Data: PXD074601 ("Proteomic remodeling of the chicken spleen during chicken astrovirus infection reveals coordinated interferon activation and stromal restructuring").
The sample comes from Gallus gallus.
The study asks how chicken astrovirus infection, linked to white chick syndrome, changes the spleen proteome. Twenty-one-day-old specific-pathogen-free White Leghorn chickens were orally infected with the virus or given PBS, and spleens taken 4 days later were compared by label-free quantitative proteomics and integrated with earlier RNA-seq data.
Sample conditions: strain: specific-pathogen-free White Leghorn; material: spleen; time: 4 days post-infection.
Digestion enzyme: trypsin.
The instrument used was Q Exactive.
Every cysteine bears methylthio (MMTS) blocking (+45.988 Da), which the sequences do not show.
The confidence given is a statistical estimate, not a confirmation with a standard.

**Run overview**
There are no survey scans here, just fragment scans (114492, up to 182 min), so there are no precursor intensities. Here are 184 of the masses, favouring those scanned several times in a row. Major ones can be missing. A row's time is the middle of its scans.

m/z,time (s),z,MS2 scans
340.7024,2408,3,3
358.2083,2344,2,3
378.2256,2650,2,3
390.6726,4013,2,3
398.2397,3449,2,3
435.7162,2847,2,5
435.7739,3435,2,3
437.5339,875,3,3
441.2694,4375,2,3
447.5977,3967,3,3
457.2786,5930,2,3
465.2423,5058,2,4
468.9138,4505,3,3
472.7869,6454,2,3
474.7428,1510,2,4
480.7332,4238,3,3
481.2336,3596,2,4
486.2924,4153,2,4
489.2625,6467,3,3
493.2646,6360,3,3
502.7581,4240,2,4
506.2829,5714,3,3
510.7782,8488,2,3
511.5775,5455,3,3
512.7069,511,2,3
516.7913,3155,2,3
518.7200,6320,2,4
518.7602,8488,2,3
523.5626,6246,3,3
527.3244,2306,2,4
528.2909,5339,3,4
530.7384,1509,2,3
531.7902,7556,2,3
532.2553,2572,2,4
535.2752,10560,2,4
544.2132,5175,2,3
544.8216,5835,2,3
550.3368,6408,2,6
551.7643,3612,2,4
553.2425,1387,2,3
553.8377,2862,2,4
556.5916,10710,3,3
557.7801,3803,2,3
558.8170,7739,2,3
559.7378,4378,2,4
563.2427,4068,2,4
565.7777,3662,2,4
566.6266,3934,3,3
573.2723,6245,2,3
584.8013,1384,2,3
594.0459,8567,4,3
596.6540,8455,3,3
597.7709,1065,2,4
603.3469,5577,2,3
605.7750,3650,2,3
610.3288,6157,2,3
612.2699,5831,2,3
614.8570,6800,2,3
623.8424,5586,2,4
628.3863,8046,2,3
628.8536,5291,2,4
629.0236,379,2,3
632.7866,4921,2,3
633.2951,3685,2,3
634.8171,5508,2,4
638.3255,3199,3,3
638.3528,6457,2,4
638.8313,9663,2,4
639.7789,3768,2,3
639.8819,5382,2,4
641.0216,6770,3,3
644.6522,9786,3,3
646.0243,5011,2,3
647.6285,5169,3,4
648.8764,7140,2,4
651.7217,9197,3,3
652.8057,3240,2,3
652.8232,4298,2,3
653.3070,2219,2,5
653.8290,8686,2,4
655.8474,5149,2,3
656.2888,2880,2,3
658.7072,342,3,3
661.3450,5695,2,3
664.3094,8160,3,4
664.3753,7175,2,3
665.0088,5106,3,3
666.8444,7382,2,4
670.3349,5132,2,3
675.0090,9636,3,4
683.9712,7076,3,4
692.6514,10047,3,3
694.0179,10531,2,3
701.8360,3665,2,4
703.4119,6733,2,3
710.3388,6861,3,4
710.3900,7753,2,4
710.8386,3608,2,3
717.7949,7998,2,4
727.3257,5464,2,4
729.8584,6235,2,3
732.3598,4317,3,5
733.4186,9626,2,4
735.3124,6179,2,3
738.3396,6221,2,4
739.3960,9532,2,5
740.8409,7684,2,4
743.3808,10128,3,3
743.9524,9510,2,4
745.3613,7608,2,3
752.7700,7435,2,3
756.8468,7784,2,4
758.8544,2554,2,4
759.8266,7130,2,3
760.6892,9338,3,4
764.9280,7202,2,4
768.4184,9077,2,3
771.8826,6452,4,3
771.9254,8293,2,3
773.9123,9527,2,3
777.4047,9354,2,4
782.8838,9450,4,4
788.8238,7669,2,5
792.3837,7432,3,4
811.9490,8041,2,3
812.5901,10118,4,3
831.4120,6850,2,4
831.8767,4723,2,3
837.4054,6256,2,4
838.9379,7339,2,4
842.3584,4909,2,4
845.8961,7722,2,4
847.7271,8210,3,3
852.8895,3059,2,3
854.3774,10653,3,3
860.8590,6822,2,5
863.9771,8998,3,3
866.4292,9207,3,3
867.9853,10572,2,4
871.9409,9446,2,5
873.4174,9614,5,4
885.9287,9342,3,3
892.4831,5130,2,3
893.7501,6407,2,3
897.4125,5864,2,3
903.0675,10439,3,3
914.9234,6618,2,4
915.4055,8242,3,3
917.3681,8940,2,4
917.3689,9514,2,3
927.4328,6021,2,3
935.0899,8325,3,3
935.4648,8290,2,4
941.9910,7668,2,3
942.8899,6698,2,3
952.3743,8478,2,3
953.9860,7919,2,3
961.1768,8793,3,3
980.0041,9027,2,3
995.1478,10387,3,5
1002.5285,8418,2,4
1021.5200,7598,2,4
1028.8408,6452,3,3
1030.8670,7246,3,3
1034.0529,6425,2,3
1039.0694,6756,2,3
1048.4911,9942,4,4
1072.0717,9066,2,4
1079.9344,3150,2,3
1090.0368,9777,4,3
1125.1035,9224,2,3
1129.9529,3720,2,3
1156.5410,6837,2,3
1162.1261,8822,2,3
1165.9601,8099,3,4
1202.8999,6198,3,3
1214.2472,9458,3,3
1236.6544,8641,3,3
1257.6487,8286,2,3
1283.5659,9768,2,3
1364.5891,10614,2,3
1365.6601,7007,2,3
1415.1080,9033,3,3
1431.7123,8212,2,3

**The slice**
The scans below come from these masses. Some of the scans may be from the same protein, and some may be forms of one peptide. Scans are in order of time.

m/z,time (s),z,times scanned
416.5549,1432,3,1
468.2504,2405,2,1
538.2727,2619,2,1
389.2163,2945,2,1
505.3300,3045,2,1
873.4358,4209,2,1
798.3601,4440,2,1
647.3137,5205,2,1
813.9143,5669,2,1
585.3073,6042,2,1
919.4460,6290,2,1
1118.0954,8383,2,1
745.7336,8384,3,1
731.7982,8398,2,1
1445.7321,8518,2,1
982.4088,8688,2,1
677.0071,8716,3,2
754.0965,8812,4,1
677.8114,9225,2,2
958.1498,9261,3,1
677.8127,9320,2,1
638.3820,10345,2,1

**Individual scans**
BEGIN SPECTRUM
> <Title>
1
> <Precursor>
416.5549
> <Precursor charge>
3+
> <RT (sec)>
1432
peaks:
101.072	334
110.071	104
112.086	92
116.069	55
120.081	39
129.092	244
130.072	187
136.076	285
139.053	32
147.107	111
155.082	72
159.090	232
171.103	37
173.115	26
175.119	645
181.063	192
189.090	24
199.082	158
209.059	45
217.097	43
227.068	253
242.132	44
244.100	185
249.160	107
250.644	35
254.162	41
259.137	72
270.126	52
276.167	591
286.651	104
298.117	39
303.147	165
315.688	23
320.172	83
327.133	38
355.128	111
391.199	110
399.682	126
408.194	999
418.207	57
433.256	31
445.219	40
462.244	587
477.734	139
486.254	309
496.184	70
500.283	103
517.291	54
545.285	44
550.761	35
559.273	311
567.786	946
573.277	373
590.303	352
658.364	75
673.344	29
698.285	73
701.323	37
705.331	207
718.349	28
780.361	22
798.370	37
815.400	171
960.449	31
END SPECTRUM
Proposed sequence: LYRPQQASER, 0.99
Protein: Tyrosine-protein kinase BTK (BTK, Q8JH64)
Matched peaks: 567.786 y9^2+ | 175.119 y1 | 101.072 imm(Q) | 559.273 y9-NH3^2+ | 486.254 y8^2+ | 136.076 imm(Y) | 815.400 y7 | 249.160 a2 | 112.086 imm(R-NH3) | 658.364 b5 | 545.285 internal YRPQ | 701.323 y6-NH3 | 798.370 y7-NH3 | 433.256 b3 | 718.349 y6

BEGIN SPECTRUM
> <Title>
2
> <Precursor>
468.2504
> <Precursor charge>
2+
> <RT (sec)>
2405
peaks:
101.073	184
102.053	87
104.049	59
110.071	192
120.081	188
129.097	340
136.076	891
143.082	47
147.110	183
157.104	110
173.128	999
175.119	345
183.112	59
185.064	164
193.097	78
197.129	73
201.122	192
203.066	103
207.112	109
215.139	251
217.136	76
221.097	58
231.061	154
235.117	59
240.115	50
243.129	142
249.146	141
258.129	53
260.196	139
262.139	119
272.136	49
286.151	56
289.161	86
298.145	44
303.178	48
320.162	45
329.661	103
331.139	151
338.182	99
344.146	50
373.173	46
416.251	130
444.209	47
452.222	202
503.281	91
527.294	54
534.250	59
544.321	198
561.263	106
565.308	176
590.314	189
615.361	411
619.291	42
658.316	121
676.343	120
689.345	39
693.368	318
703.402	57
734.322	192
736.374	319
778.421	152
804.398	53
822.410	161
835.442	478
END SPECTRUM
Proposed sequence: LEQLYNR, 0.99
Protein: DCN1-like protein 1 (DCUN1D1, Q5ZKU1)
Matched peaks: 136.076 imm(Y) | 175.119 y1 | 693.368 y5 | 215.139 a2 | 452.222 y3 | 565.308 y4 | 822.410 y6 | 243.129 b2 | 676.343 y5-NH3 | 289.161 y2 | 804.398 y6-H2O | 272.136 y2-NH3

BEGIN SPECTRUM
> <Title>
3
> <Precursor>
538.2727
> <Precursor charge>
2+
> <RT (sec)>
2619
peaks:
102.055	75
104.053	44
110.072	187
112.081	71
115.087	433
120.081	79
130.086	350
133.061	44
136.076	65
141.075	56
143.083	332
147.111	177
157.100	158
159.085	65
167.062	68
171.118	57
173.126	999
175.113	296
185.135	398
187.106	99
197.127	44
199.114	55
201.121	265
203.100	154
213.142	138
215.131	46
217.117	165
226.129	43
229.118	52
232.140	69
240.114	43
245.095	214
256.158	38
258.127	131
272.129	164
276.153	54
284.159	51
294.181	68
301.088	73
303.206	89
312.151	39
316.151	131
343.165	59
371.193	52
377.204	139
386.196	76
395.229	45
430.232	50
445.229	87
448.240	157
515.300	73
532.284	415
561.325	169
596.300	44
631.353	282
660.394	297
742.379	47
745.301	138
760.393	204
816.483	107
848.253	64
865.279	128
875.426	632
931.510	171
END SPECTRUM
Proposed sequence: SLDEVSNVGR, 0.99
Protein: Phospholipid scramblase (PLSCR1, A0A8V0Z0M0)
Matched peaks: 173.126 a2 | 875.426 y8 | 532.284 y5 | 631.353 y6 | 201.121 b2 | 760.393 y7 | 316.151 b3 | 102.055 imm(E) | 232.140 y2 | 742.379 y7-H2O

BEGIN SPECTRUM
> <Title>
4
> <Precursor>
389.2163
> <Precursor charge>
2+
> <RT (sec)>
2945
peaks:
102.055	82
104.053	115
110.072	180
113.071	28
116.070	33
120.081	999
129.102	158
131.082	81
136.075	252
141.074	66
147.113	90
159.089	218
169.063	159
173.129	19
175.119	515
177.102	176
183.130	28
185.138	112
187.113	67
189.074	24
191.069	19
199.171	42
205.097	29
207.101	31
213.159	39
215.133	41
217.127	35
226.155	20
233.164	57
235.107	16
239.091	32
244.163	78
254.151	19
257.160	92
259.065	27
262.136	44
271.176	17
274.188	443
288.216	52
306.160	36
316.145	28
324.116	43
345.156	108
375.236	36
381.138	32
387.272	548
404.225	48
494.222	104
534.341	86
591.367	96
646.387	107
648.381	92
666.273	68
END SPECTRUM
Proposed sequence: EGGFIVR, 0.99
Protein: Tyrosine-protein kinase BTK (BTK, Q8JH64)
Matched peaks: 120.081 imm(F) | 387.272 y3 | 175.119 y1 | 274.188 y2 | 177.102 internal GF-CO | 169.063 b2-H2O | 591.367 y5 | 257.160 y2-NH3 | 648.381 y6 | 534.341 y4 | 102.055 a1 | 213.159 internal IV | 205.097 internal GF

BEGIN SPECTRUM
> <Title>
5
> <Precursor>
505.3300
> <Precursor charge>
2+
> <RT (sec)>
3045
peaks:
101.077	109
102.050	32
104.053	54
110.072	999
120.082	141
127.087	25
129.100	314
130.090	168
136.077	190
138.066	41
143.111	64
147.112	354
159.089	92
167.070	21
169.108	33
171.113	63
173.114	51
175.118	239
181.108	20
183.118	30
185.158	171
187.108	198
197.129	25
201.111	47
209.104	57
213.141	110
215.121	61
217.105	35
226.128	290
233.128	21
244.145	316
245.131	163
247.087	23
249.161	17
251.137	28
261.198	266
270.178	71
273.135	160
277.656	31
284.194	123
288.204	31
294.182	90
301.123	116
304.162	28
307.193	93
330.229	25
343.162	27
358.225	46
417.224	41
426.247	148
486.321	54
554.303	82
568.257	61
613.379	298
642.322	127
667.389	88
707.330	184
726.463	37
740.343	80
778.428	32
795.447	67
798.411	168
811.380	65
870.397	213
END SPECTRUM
Proposed sequence: unassigned

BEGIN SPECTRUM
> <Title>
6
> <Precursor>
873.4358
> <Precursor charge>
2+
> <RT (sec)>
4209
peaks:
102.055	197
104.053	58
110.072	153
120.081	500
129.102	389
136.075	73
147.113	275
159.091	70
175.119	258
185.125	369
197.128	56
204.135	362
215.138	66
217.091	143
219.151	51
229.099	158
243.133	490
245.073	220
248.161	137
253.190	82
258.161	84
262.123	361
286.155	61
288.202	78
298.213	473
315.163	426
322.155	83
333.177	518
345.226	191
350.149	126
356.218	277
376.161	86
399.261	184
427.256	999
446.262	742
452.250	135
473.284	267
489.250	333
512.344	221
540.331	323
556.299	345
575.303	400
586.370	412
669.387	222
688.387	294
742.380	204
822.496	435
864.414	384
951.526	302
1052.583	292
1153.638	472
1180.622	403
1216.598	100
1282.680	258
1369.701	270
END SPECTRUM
Proposed sequence: FNNSETTEHVIQGLR via the M+1 peak, 0.99
Protein: Tyrosine-protein kinase BTK (BTK, Q8JH64)
Matched peaks: 120.081 imm(F) | 1153.638 y10 | 822.496 y7 | 586.370 y5 | 864.414 p-NH3^2+ | 262.123 b2 | 951.526 y8 | 1052.583 y9 | 1369.701 y12 | 473.284 y4 | 1282.680 y11 | 175.119 y1 | 742.380 y13^2+ | 102.055 imm(E) | 345.226 y3 | 110.072 imm(H) | 376.161 b3 | 288.202 y2

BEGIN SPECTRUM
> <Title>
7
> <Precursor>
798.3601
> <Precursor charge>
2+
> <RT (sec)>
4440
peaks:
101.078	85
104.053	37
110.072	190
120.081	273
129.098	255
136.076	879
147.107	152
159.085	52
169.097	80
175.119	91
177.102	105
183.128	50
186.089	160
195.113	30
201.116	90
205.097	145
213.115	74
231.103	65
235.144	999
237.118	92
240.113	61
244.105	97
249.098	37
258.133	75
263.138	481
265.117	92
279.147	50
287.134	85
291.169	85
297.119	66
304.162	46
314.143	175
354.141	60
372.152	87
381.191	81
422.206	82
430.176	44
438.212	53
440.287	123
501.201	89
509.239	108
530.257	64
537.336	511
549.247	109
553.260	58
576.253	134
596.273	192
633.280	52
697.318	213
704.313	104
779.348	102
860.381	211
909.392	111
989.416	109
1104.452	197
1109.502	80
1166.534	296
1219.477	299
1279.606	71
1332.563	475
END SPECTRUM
Proposed sequence: YVLDDEYTSSMGSK via the M+1 peak, 0.90
Protein: Tyrosine-protein kinase BTK (BTK, Q8JH64)
Matched peaks: 235.144 a2 | 136.076 imm(Y) | 263.138 b2 | 1332.563 y12 | 1219.477 y11 | 697.318 y7 | 860.381 y8 | 1104.452 y10 | 596.273 y6 | 989.416 y9 | 509.239 y5 | 265.117 internal YT | 291.169 y3 | 422.206 y4 | 104.053 imm(M)

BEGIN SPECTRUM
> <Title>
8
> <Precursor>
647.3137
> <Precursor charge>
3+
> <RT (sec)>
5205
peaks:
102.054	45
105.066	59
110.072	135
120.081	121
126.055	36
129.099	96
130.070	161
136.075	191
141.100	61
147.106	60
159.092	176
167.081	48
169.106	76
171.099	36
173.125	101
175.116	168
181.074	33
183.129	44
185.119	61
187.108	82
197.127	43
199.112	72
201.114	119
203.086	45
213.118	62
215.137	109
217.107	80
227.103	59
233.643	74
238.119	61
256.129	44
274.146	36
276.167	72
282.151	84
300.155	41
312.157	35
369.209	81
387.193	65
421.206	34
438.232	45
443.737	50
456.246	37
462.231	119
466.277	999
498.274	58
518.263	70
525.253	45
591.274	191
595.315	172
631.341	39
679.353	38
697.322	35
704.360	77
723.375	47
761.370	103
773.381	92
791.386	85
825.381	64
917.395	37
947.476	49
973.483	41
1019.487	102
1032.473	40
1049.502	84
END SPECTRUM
Proposed sequence: ITCVETVVPENNPPPER, 0.90
Protein: Tyrosine-protein kinase BTK (BTK, Q8JH64)
Matched peaks: 595.315 y5 | 175.116 y1 | 201.114 y3^2+ | 215.137 b2 | 1049.502 y9 | 498.274 y4 | 525.253 y9^2+ | 102.054 imm(E) | 197.127 b2-H2O | 1032.473 y9-NH3
Probable co-eluting peptide: YPALHKPENQDIDWSSIEGETR, charge 4, m/z 647.06; its peaks: 276.167 y2 | 462.231 y4 | 591.274 y5 | 704.360 y6 | 791.386 y7

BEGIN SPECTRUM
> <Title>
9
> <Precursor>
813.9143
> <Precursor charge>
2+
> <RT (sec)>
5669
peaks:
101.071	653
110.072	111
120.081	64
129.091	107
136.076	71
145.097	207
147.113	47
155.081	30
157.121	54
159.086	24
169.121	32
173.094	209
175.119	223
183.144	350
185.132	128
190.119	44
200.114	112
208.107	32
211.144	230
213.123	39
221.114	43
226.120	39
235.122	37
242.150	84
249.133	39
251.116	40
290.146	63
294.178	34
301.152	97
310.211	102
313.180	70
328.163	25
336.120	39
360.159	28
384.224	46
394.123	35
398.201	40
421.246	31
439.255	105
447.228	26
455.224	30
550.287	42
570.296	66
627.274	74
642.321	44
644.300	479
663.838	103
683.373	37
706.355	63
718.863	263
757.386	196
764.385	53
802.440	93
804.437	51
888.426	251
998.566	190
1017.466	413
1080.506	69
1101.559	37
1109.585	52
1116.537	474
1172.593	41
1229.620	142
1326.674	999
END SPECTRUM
Proposed sequence: TAQPIVEMLPQEDR, 0.99
Protein: MHC class I antigen (YF, Q6X3Y7)
Matched peaks: 1326.674 y11 | 101.071 imm(Q) | 644.300 y5 | 1116.537 y9 | 1017.466 y8 | 718.863 y12-H2O^2+ | 888.426 y7 | 211.144 internal PI | 175.119 y1 | 173.094 b2 | 145.097 a2 | 757.386 y6 | 1229.620 y10 | 439.255 internal PIVE | 663.838 y11^2+ | 310.211 internal PIV | 301.152 b3 | 627.274 y5-NH3 | 570.296 internal PIVEM | 290.146 y2 | 398.201 b4 | 226.120 internal QP | 155.081 b2-H2O | 360.159 internal VEM

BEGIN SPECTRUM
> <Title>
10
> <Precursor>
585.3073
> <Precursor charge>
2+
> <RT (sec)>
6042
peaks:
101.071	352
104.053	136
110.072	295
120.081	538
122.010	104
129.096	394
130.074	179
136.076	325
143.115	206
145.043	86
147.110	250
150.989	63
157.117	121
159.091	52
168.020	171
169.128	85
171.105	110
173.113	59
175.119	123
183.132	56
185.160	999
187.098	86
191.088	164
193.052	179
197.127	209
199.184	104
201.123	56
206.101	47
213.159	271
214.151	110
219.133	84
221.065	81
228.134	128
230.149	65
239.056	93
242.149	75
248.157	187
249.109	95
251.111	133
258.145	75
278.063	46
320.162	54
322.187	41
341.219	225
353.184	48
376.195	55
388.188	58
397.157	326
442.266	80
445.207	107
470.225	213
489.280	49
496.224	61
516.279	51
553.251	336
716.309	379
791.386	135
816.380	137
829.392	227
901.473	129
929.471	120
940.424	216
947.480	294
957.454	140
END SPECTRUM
Proposed sequence: LVQLYGVCTK, 0.99
Protein: Tyrosine-protein kinase BTK (BTK, Q8JH64)
Matched peaks: 716.309 y6 | 101.071 imm(Q) | 553.251 y5 | 397.157 y3 | 136.076 imm(Y) | 213.159 b2 | 147.110 y1 | 829.392 y7 | 341.219 b3 | 940.424 y8-NH3 | 470.225 y8-H2O^2+ | 248.157 y2 | 957.454 y8 | 230.149 y2-H2O | 496.224 y4 | 320.162 internal YGV

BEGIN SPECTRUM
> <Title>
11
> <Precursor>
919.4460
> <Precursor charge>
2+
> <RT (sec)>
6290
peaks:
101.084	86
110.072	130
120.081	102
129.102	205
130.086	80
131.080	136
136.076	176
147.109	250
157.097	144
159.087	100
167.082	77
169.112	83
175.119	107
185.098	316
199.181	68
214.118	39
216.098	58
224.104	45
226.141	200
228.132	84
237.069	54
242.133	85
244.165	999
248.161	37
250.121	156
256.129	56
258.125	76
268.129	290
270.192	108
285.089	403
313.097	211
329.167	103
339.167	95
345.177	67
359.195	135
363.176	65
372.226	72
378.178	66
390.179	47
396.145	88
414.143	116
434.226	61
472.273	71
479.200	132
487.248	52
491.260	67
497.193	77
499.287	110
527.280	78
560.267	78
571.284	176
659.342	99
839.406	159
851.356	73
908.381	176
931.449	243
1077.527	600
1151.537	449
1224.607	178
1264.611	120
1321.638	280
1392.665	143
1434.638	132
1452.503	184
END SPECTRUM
Proposed sequence: SAPSTAGLGYGSWEIDPK via the M+2 peak, 0.99
Protein: Tyrosine-protein kinase BTK (BTK, Q8JH64)
Matched peaks: 244.165 y2 | 1151.537 y10 | 1321.638 y12 | 931.449 y8 | 129.102 y1-H2O | 136.076 imm(Y) | 839.406 y16^2+ | 1392.665 y13 | 131.080 a2 | 359.195 y3 | 1264.611 y11 | 228.132 a3 | 130.086 y1-NH3 | 527.280 internal PSTAGL | 472.273 y4 | 256.129 b3

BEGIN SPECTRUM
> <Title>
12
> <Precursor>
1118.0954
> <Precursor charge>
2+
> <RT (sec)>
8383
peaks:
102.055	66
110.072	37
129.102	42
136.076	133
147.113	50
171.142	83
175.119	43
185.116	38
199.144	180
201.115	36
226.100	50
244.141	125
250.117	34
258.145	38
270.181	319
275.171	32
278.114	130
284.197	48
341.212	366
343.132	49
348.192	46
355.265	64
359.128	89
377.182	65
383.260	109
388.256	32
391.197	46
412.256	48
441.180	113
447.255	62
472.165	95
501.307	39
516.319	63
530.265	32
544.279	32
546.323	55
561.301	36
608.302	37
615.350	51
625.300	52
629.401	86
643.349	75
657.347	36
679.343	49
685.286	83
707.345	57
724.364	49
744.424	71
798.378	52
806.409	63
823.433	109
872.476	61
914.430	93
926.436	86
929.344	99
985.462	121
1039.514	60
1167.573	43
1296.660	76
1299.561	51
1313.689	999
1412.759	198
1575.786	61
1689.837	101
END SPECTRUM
Proposed sequence: VVALYNYVPMNVQDLQLQK, 0.99
Protein: Tyrosine-protein kinase BTK (BTK, Q8JH64)
Matched peaks: 1313.689 y11 | 270.181 b3 | 1412.759 y12 | 199.144 b2 | 136.076 imm(Y) | 278.114 internal YN | 823.433 b7 | 383.260 b4 | 629.401 y5 | 1296.660 y11-NH3 | 643.349 b6-NH3 | 744.424 y6 | 377.182 internal NYV | 516.319 y4 | 806.409 b7-NH3 | 872.476 y7 | 546.323 b5 | 147.113 y1 | 284.197 internal VAL | 348.192 internal ALY | 391.197 internal LYN | 129.102 y1-H2O | 258.145 y2-NH3 | 657.347 y11^2+ | 250.117 internal YN-CO | 388.256 y3 | 275.171 y2

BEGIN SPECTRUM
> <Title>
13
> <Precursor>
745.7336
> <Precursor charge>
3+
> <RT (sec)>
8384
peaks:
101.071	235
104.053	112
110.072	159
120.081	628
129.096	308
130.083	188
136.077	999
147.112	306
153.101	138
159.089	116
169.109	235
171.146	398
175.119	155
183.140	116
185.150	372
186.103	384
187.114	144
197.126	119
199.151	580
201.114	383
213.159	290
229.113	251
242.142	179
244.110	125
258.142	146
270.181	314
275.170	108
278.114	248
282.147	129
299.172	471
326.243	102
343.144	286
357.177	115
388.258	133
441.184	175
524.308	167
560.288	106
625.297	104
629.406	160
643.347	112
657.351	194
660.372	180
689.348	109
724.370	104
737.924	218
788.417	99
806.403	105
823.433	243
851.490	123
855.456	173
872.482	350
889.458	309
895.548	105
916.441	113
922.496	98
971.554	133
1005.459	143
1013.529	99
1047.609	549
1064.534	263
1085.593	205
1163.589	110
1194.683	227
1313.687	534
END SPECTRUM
The same neutral mass as scan 12, in a different charge state and at about the same time. Recurring here: scan 12's b7, y1, y2, y3, y5, y7, y11 and y11^2+.
Proposed sequence: VVALYNYVPMNVQDLQLQK, 0.99
Protein: Tyrosine-protein kinase BTK (BTK, Q8JH64)
Matched peaks: 136.077 imm(Y) | 1313.687 y11 | 171.146 a2 | 872.482 y7 | 270.181 b3 | 147.112 y1 | 343.144 internal PMN | 823.433 b7 | 101.071 imm(Q) | 1085.593 y9 | 657.351 y11^2+ | 660.372 b6 | 855.456 y7-NH3 | 629.406 y5 | 258.142 y2-NH3 | 971.554 y8 | 388.258 y3 | 357.177 internal QDL | 104.053 imm(M) | 643.347 b6-NH3 | 275.170 y2 | 806.403 b7-NH3 | 788.417 y13^2+ | 922.496 b8

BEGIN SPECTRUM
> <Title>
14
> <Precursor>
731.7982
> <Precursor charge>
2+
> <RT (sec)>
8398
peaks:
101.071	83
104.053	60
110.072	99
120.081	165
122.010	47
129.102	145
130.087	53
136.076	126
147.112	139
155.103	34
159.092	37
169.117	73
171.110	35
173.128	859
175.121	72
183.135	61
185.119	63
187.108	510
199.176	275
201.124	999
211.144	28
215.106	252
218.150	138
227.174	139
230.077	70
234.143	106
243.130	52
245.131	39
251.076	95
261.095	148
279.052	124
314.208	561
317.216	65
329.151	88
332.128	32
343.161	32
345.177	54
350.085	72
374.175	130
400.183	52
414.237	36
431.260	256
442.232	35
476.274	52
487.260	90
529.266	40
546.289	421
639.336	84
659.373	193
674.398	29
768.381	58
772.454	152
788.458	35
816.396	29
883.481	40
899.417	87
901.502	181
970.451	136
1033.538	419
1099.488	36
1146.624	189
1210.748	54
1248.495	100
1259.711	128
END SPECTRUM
Proposed sequence: DVCEAMEYLESK, 0.99
Protein: Tyrosine-protein kinase BTK (BTK, Q8JH64)
Matched peaks: 187.108 a2 | 215.106 b2 | 129.102 y1-H2O | 147.112 y1 | 970.451 y8 | 136.076 imm(Y) | 234.143 y2 | 1248.495 y10 | 899.417 y7 | 639.336 y5 | 350.085 internal CEA | 104.053 imm(M) | 768.381 y6 | 345.177 y3-H2O | 130.087 y1-NH3 | 476.274 y4 | 1099.488 y9 | 332.128 internal EAM

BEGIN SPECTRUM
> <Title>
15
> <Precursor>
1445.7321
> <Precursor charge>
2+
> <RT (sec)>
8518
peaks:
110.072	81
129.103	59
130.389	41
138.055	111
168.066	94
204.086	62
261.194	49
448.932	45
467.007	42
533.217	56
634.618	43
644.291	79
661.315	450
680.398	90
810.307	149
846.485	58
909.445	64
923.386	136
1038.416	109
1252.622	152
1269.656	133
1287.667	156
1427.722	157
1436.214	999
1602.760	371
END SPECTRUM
Proposed sequence: QVASHVGLHSASIPGILALDLCPSDTNK via the M+1 peak, 0.60
Protein: a variant or close relative of Pre-mRNA-processing factor 19 (PRPF19, Q5ZMA2), if the peptide is right
Matched peaks: 1436.214 p-H2O^2+ | 661.315 y6 | 1602.760 y15 | 1287.667 b13 | 1252.622 y24^2+ | 810.307 y7 | 923.386 y8 | 1269.656 b13-H2O | 1038.416 y9 | 110.072 imm(H) | 644.291 y6-NH3 | 129.103 y1-H2O

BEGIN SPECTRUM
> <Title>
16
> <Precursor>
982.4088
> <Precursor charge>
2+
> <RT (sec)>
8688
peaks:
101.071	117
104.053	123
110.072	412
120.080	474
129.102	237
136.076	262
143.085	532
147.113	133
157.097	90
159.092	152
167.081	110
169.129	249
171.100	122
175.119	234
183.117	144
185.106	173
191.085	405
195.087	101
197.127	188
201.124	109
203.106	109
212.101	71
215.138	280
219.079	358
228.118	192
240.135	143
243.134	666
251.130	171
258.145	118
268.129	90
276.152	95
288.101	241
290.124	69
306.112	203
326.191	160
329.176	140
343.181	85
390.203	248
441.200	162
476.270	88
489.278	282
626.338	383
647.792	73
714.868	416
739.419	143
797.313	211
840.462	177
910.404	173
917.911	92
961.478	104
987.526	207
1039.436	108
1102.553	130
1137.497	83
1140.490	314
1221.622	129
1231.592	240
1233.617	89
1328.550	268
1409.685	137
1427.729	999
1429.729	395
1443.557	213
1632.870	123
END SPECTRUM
Proposed sequence: LEFMDGMTELGCDSIEK, 0.99
Protein: DCN1-like protein 1 (DCUN1D1, Q5ZKU1)
Matched peaks: 243.134 b2 | 120.080 imm(F) | 1140.490 y10 | 215.138 a2 | 1328.550 y12 | 390.203 b3 | 129.102 y1-H2O | 1443.557 y13 | 797.313 y7 | 910.404 y8 | 147.113 y1 | 104.053 imm(M) | 258.145 y2-H2O | 1039.436 y9 | 276.152 y2 | 476.270 y4

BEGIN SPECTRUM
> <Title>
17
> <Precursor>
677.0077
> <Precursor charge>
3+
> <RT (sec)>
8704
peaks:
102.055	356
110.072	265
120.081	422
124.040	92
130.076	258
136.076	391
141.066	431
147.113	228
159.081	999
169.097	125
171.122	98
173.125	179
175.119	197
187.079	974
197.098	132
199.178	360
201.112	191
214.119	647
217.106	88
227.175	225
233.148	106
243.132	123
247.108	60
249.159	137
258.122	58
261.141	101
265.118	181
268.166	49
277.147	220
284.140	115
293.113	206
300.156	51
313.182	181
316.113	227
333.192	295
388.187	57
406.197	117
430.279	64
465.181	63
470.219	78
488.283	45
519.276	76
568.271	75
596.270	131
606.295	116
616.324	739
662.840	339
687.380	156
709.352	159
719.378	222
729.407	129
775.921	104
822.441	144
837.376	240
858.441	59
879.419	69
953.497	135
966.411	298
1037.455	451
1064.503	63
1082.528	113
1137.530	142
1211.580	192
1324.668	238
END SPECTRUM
Proposed sequence: GEEYLILEESHLPWWK, 0.99
Protein: a variant or close relative of Tyrosine-protein kinase BTK (BTK, Q8JH64)
Matched peaks: 616.324 y4 | 136.076 imm(Y) | 102.055 imm(E) | 662.840 y10^2+ | 333.192 y2 | 110.072 imm(H) | 1324.668 y10 | 147.113 y1 | 316.113 b3 | 719.378 y11^2+ | 1211.580 y9 | 953.497 y7 | 729.407 y5 | 406.197 internal EYL | 606.295 y9^2+ | 775.921 y12^2+ | 470.219 internal PWW | 519.276 y3 | 388.187 internal EYL-H2O

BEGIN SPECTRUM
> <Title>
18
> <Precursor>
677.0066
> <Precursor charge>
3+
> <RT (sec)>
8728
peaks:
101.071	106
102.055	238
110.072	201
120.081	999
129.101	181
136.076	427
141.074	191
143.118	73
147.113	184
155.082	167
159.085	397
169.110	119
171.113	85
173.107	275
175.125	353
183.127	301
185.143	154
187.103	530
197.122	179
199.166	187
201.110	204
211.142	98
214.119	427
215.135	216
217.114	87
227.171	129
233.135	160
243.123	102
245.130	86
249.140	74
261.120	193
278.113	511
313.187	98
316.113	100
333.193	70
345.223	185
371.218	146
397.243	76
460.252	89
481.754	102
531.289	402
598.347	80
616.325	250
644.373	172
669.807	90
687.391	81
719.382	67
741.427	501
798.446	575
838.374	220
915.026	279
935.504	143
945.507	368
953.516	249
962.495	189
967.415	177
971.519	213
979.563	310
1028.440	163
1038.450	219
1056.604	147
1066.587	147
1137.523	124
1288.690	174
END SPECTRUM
The same precursor as scan 17 and at about the same time. Recurring here: that scan's b3, y1, y2, y4 and y11^2+.
Proposed sequence: GEEYLILEESHLPWWK, 0.90
Protein: a variant or close relative of Tyrosine-protein kinase BTK (BTK, Q8JH64)
Matched peaks: 136.076 imm(Y) | 616.325 y4 | 102.055 imm(E) | 110.072 imm(H) | 147.113 y1 | 129.101 y1-H2O | 316.113 b3 | 333.193 y2 | 719.382 y11^2+

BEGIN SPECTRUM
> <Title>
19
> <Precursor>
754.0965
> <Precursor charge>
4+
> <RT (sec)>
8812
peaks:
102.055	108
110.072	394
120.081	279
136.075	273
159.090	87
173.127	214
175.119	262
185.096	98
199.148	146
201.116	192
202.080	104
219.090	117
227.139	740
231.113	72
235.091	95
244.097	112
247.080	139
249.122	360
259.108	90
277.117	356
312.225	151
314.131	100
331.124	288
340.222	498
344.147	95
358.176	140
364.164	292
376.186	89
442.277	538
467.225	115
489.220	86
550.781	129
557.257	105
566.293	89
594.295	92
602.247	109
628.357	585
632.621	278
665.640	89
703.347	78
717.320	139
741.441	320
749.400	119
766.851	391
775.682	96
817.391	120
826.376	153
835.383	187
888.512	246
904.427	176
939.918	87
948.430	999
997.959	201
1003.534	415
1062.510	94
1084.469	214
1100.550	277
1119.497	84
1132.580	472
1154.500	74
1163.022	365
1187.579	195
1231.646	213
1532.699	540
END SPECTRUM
Proposed sequence: [Acetyl]-ALICSISNEVPEHPCVSPVSNHVYER, 0.99
Protein: Pre-mRNA-processing factor 19 (PRPF19, Q5ZMA2)
Matched peaks: 948.430 y16^2+ | 227.139 b2 | 1532.699 y13 | 340.222 b3 | 110.072 imm(H) | 766.851 y13^2+ | 1163.022 y20^2+ | 364.164 internal PEH | 331.124 internal SNE | 632.621 y16^3+ | 1100.550 y9 | 136.075 imm(Y) | 175.119 y1 | 997.959 y17^2+ | 1187.579 y10 | 835.383 y14^2+ | 904.427 y7 | 826.376 y14-H2O^2+ | 312.225 a3 | 550.781 y9^2+ | 817.391 y6 | 467.225 y3 | 102.055 imm(E) | 557.257 y14^3+ | 775.682 y20^3+ | 594.295 y10^2+ | 665.640 y17^3+ | 566.293 y4 | 939.918 y16-NH3^2+ | 489.220 b4 | 1119.497 y19^2+ | 703.347 y5 | 1154.500 y20-NH3^2+
Probable co-eluting peptide: EFVEDFIWPAVR, charge 2, m/z 754.38; its peaks: 277.117 b2 | 376.186 b3 | 442.277 y4 | 628.357 y5 | 741.441 y6 | 888.512 y7 | 1003.534 y8 | 1132.580 y9 | 1231.646 y10

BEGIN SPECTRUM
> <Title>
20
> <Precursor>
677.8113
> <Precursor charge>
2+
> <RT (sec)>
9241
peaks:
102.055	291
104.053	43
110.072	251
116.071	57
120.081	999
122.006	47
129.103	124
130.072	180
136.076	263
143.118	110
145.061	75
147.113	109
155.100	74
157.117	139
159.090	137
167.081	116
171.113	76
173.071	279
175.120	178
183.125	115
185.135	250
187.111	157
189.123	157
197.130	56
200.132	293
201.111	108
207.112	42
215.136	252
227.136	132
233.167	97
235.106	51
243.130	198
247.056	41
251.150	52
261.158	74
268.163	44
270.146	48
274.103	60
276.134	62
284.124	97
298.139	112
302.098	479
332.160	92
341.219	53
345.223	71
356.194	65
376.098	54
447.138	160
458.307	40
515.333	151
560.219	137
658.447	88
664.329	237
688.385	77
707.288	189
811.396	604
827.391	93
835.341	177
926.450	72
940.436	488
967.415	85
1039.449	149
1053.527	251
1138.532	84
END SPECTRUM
Proposed sequence: DGELEFCGLLGR, 0.99
Protein: MHC class I antigen (YF, Q6X3Y7)
Matched peaks: 120.081 imm(F) | 811.396 y7 | 940.436 y8 | 302.098 b3 | 102.055 imm(E) | 1053.527 y9 | 664.329 y6 | 175.120 y1 | 515.333 y5 | 145.061 a2 | 345.223 y3 | 274.103 a3 | 341.219 internal GLLG | 458.307 y4

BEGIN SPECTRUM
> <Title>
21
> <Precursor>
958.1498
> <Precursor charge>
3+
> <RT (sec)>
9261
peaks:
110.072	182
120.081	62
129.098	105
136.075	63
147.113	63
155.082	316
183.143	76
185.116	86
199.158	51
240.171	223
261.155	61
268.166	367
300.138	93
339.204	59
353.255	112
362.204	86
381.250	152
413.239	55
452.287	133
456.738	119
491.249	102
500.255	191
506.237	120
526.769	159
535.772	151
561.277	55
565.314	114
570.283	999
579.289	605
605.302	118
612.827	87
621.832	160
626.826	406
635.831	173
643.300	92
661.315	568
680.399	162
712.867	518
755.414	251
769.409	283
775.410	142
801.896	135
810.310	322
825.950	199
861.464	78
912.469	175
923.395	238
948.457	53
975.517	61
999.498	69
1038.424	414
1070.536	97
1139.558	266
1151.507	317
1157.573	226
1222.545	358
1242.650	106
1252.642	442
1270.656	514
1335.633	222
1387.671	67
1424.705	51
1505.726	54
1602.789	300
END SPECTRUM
Proposed sequence: [Gln->pyro-Glu]-QVASHVGLHSASIPGILALDLCPSDTNK, 0.99
Protein: a variant or close relative of Pre-mRNA-processing factor 19 (PRPF19, Q5ZMA2)
Matched peaks: 570.283 b12-H2O^2+ | 579.289 b12^2+ | 661.315 y6 | 712.867 b15^2+ | 1270.656 b13 | 1252.642 y24^2+ | 1038.424 y9 | 626.826 b13-H2O^2+ | 268.166 internal IPG | 1222.545 y11 | 810.310 y7 | 1151.507 y10 | 155.082 internal PG | 1602.789 y15 | 769.409 b16^2+ | 1139.558 b12-H2O | 923.395 y8 | 1157.573 b12 | 1335.633 y12 | 825.950 b17^2+ | 500.255 b10^2+ | 110.072 imm(H) | 912.469 b9 | 635.831 b13^2+ | 526.769 b11-H2O^2+ | 381.250 internal IPGI | 535.772 b11^2+ | 775.410 b8 | 801.896 y15^2+ | 452.287 internal PGILA | 506.237 b5 | 456.738 b9^2+ | 605.302 b6 | 491.249 b10-H2O^2+ | 1070.536 b11 | 643.300 y6-H2O | 362.204 y3 | 861.464 b18^2+ | 999.498 b10 | 147.113 y1 | 975.517 b20^2+ | 261.155 y2 | 413.239 internal LALD | 1505.726 y14

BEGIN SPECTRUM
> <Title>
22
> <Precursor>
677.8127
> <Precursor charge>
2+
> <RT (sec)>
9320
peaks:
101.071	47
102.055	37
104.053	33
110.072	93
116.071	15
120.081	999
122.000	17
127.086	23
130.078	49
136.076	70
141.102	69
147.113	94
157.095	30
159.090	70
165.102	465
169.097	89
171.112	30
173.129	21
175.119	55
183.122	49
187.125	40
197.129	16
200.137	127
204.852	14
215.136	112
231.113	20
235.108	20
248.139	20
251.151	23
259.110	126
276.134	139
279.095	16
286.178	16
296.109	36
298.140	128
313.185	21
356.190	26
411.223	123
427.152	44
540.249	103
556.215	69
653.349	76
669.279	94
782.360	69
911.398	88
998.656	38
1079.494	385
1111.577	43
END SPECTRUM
Proposed sequence: FQPAELLEMCK, 0.99
Protein: Tyrosine-protein kinase BTK (BTK, Q8JH64)
Matched peaks: 120.081 imm(F) | 1079.494 y9 | 276.134 b2 | 298.140 internal PAE | 259.110 b2-NH3 | 411.223 internal PAEL | 540.249 y9^2+ | 147.113 y1 | 669.279 y5 | 169.097 internal PA | 911.398 y7 | 653.349 internal PAELLE | 782.360 y6 | 141.102 internal PA-CO | 101.071 imm(Q) | 427.152 y3 | 102.055 imm(E) | 296.109 y2 | 104.053 imm(M) | 248.139 a2

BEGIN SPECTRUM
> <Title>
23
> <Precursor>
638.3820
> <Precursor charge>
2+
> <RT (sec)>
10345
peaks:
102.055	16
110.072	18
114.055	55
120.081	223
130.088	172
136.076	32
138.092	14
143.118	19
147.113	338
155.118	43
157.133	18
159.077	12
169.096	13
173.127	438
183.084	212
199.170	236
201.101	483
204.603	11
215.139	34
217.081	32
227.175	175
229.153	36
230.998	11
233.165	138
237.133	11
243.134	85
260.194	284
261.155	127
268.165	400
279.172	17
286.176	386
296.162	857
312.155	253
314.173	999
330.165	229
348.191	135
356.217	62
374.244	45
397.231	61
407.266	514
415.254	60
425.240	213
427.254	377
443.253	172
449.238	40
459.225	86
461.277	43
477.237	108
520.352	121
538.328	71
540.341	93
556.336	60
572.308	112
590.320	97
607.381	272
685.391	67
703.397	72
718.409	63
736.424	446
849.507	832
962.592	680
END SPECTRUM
Proposed sequence: [Acetyl]-ASIILESIFLK, 0.99
Protein: Tyrosine-protein kinase BTK (BTK, Q8JH64)
Matched peaks: 314.173 b3 | 296.162 b3-H2O | 849.507 y7 | 962.592 y8 | 407.266 y3 | 736.424 y6 | 286.176 a3 | 427.254 b4 | 147.113 y1 | 260.194 y2 | 607.381 y5 | 312.155 internal LES-H2O | 330.165 internal LES | 120.081 imm(F) | 227.175 internal II | 130.088 y1-NH3 | 443.253 internal ILES | 348.191 internal SIF | 520.352 y4 | 477.237 internal ESIF | 540.341 b5 | 243.134 internal LE | 718.409 y6-H2O | 356.217 internal ILE | 114.055 b1 | 374.244 internal IFL | 461.277 internal SIFL | 215.139 internal LE-CO | 217.081 internal ES | 102.055 imm(E)

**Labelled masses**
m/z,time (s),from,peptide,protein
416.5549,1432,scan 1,LYRPQQASER,BTK
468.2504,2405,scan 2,LEQLYNR,DCUN1D1
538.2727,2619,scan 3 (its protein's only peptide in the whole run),SLDEVSNVGR,PLSCR1 (rests on one peptide)
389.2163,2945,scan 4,EGGFIVR,BTK
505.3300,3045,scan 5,unlabelled,-
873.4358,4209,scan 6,FNNSETTEHVIQGLR via the M+1 peak,BTK
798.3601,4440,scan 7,YVLDDEYTSSMGSK via the M+1 peak,BTK
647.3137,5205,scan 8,ITCVETVVPENNPPPER,BTK
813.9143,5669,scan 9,TAQPIVEMLPQEDR,MHC class I antigen (Q6X3Y7)
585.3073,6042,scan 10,LVQLYGVCTK,BTK
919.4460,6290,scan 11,SAPSTAGLGYGSWEIDPK via the M+2 peak,BTK
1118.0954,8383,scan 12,VVALYNYVPMNVQDLQLQK,BTK
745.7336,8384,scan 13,VVALYNYVPMNVQDLQLQK,BTK
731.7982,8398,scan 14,DVCEAMEYLESK,BTK
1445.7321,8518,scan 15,QVASHVGLHSASIPGILALDLCPSDTNK via the M+1 peak (uncertain),"a variant or close relative of PRPF19, if the peptide is right"
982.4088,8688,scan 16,LEFMDGMTELGCDSIEK,DCUN1D1
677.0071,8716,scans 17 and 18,GEEYLILEESHLPWWK,a variant or close relative of BTK
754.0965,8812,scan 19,[Acetyl]-ALICSISNEVPEHPCVSPVSNHVYER,PRPF19
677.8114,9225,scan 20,DGELEFCGLLGR,MHC class I antigen (Q6X3Y7)
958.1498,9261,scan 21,[Gln->pyro-Glu]-QVASHVGLHSASIPGILALDLCPSDTNK,a variant or close relative of PRPF19
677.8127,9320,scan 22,FQPAELLEMCK,BTK
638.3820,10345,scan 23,[Acetyl]-ASIILESIFLK,BTK

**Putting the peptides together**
- Scans 1, 4, 6, 7, 8, 10, 11, 12, 13, 14, 17, 18, 22 and 23: 12 peptides of Tyrosine-protein kinase BTK (BTK, Q8JH64) or of its close relatives.
- Scans 2 and 16: 2 peptides of DCN1-like protein 1 (DCUN1D1, Q5ZKU1). These scans cover residues 65-71 and 120-136 of its 259 residues.
- Scans 9 and 20: 2 peptides of MHC class I antigen (YF, Q6X3Y7). These scans cover residues 15-28 and 40-51 of its 58 residues.
- Scans 19 and 21: 2 peptides of Pre-mRNA-processing factor 19 (PRPF19, Q5ZMA2) or of its close relatives. Scan 15 may belong here too.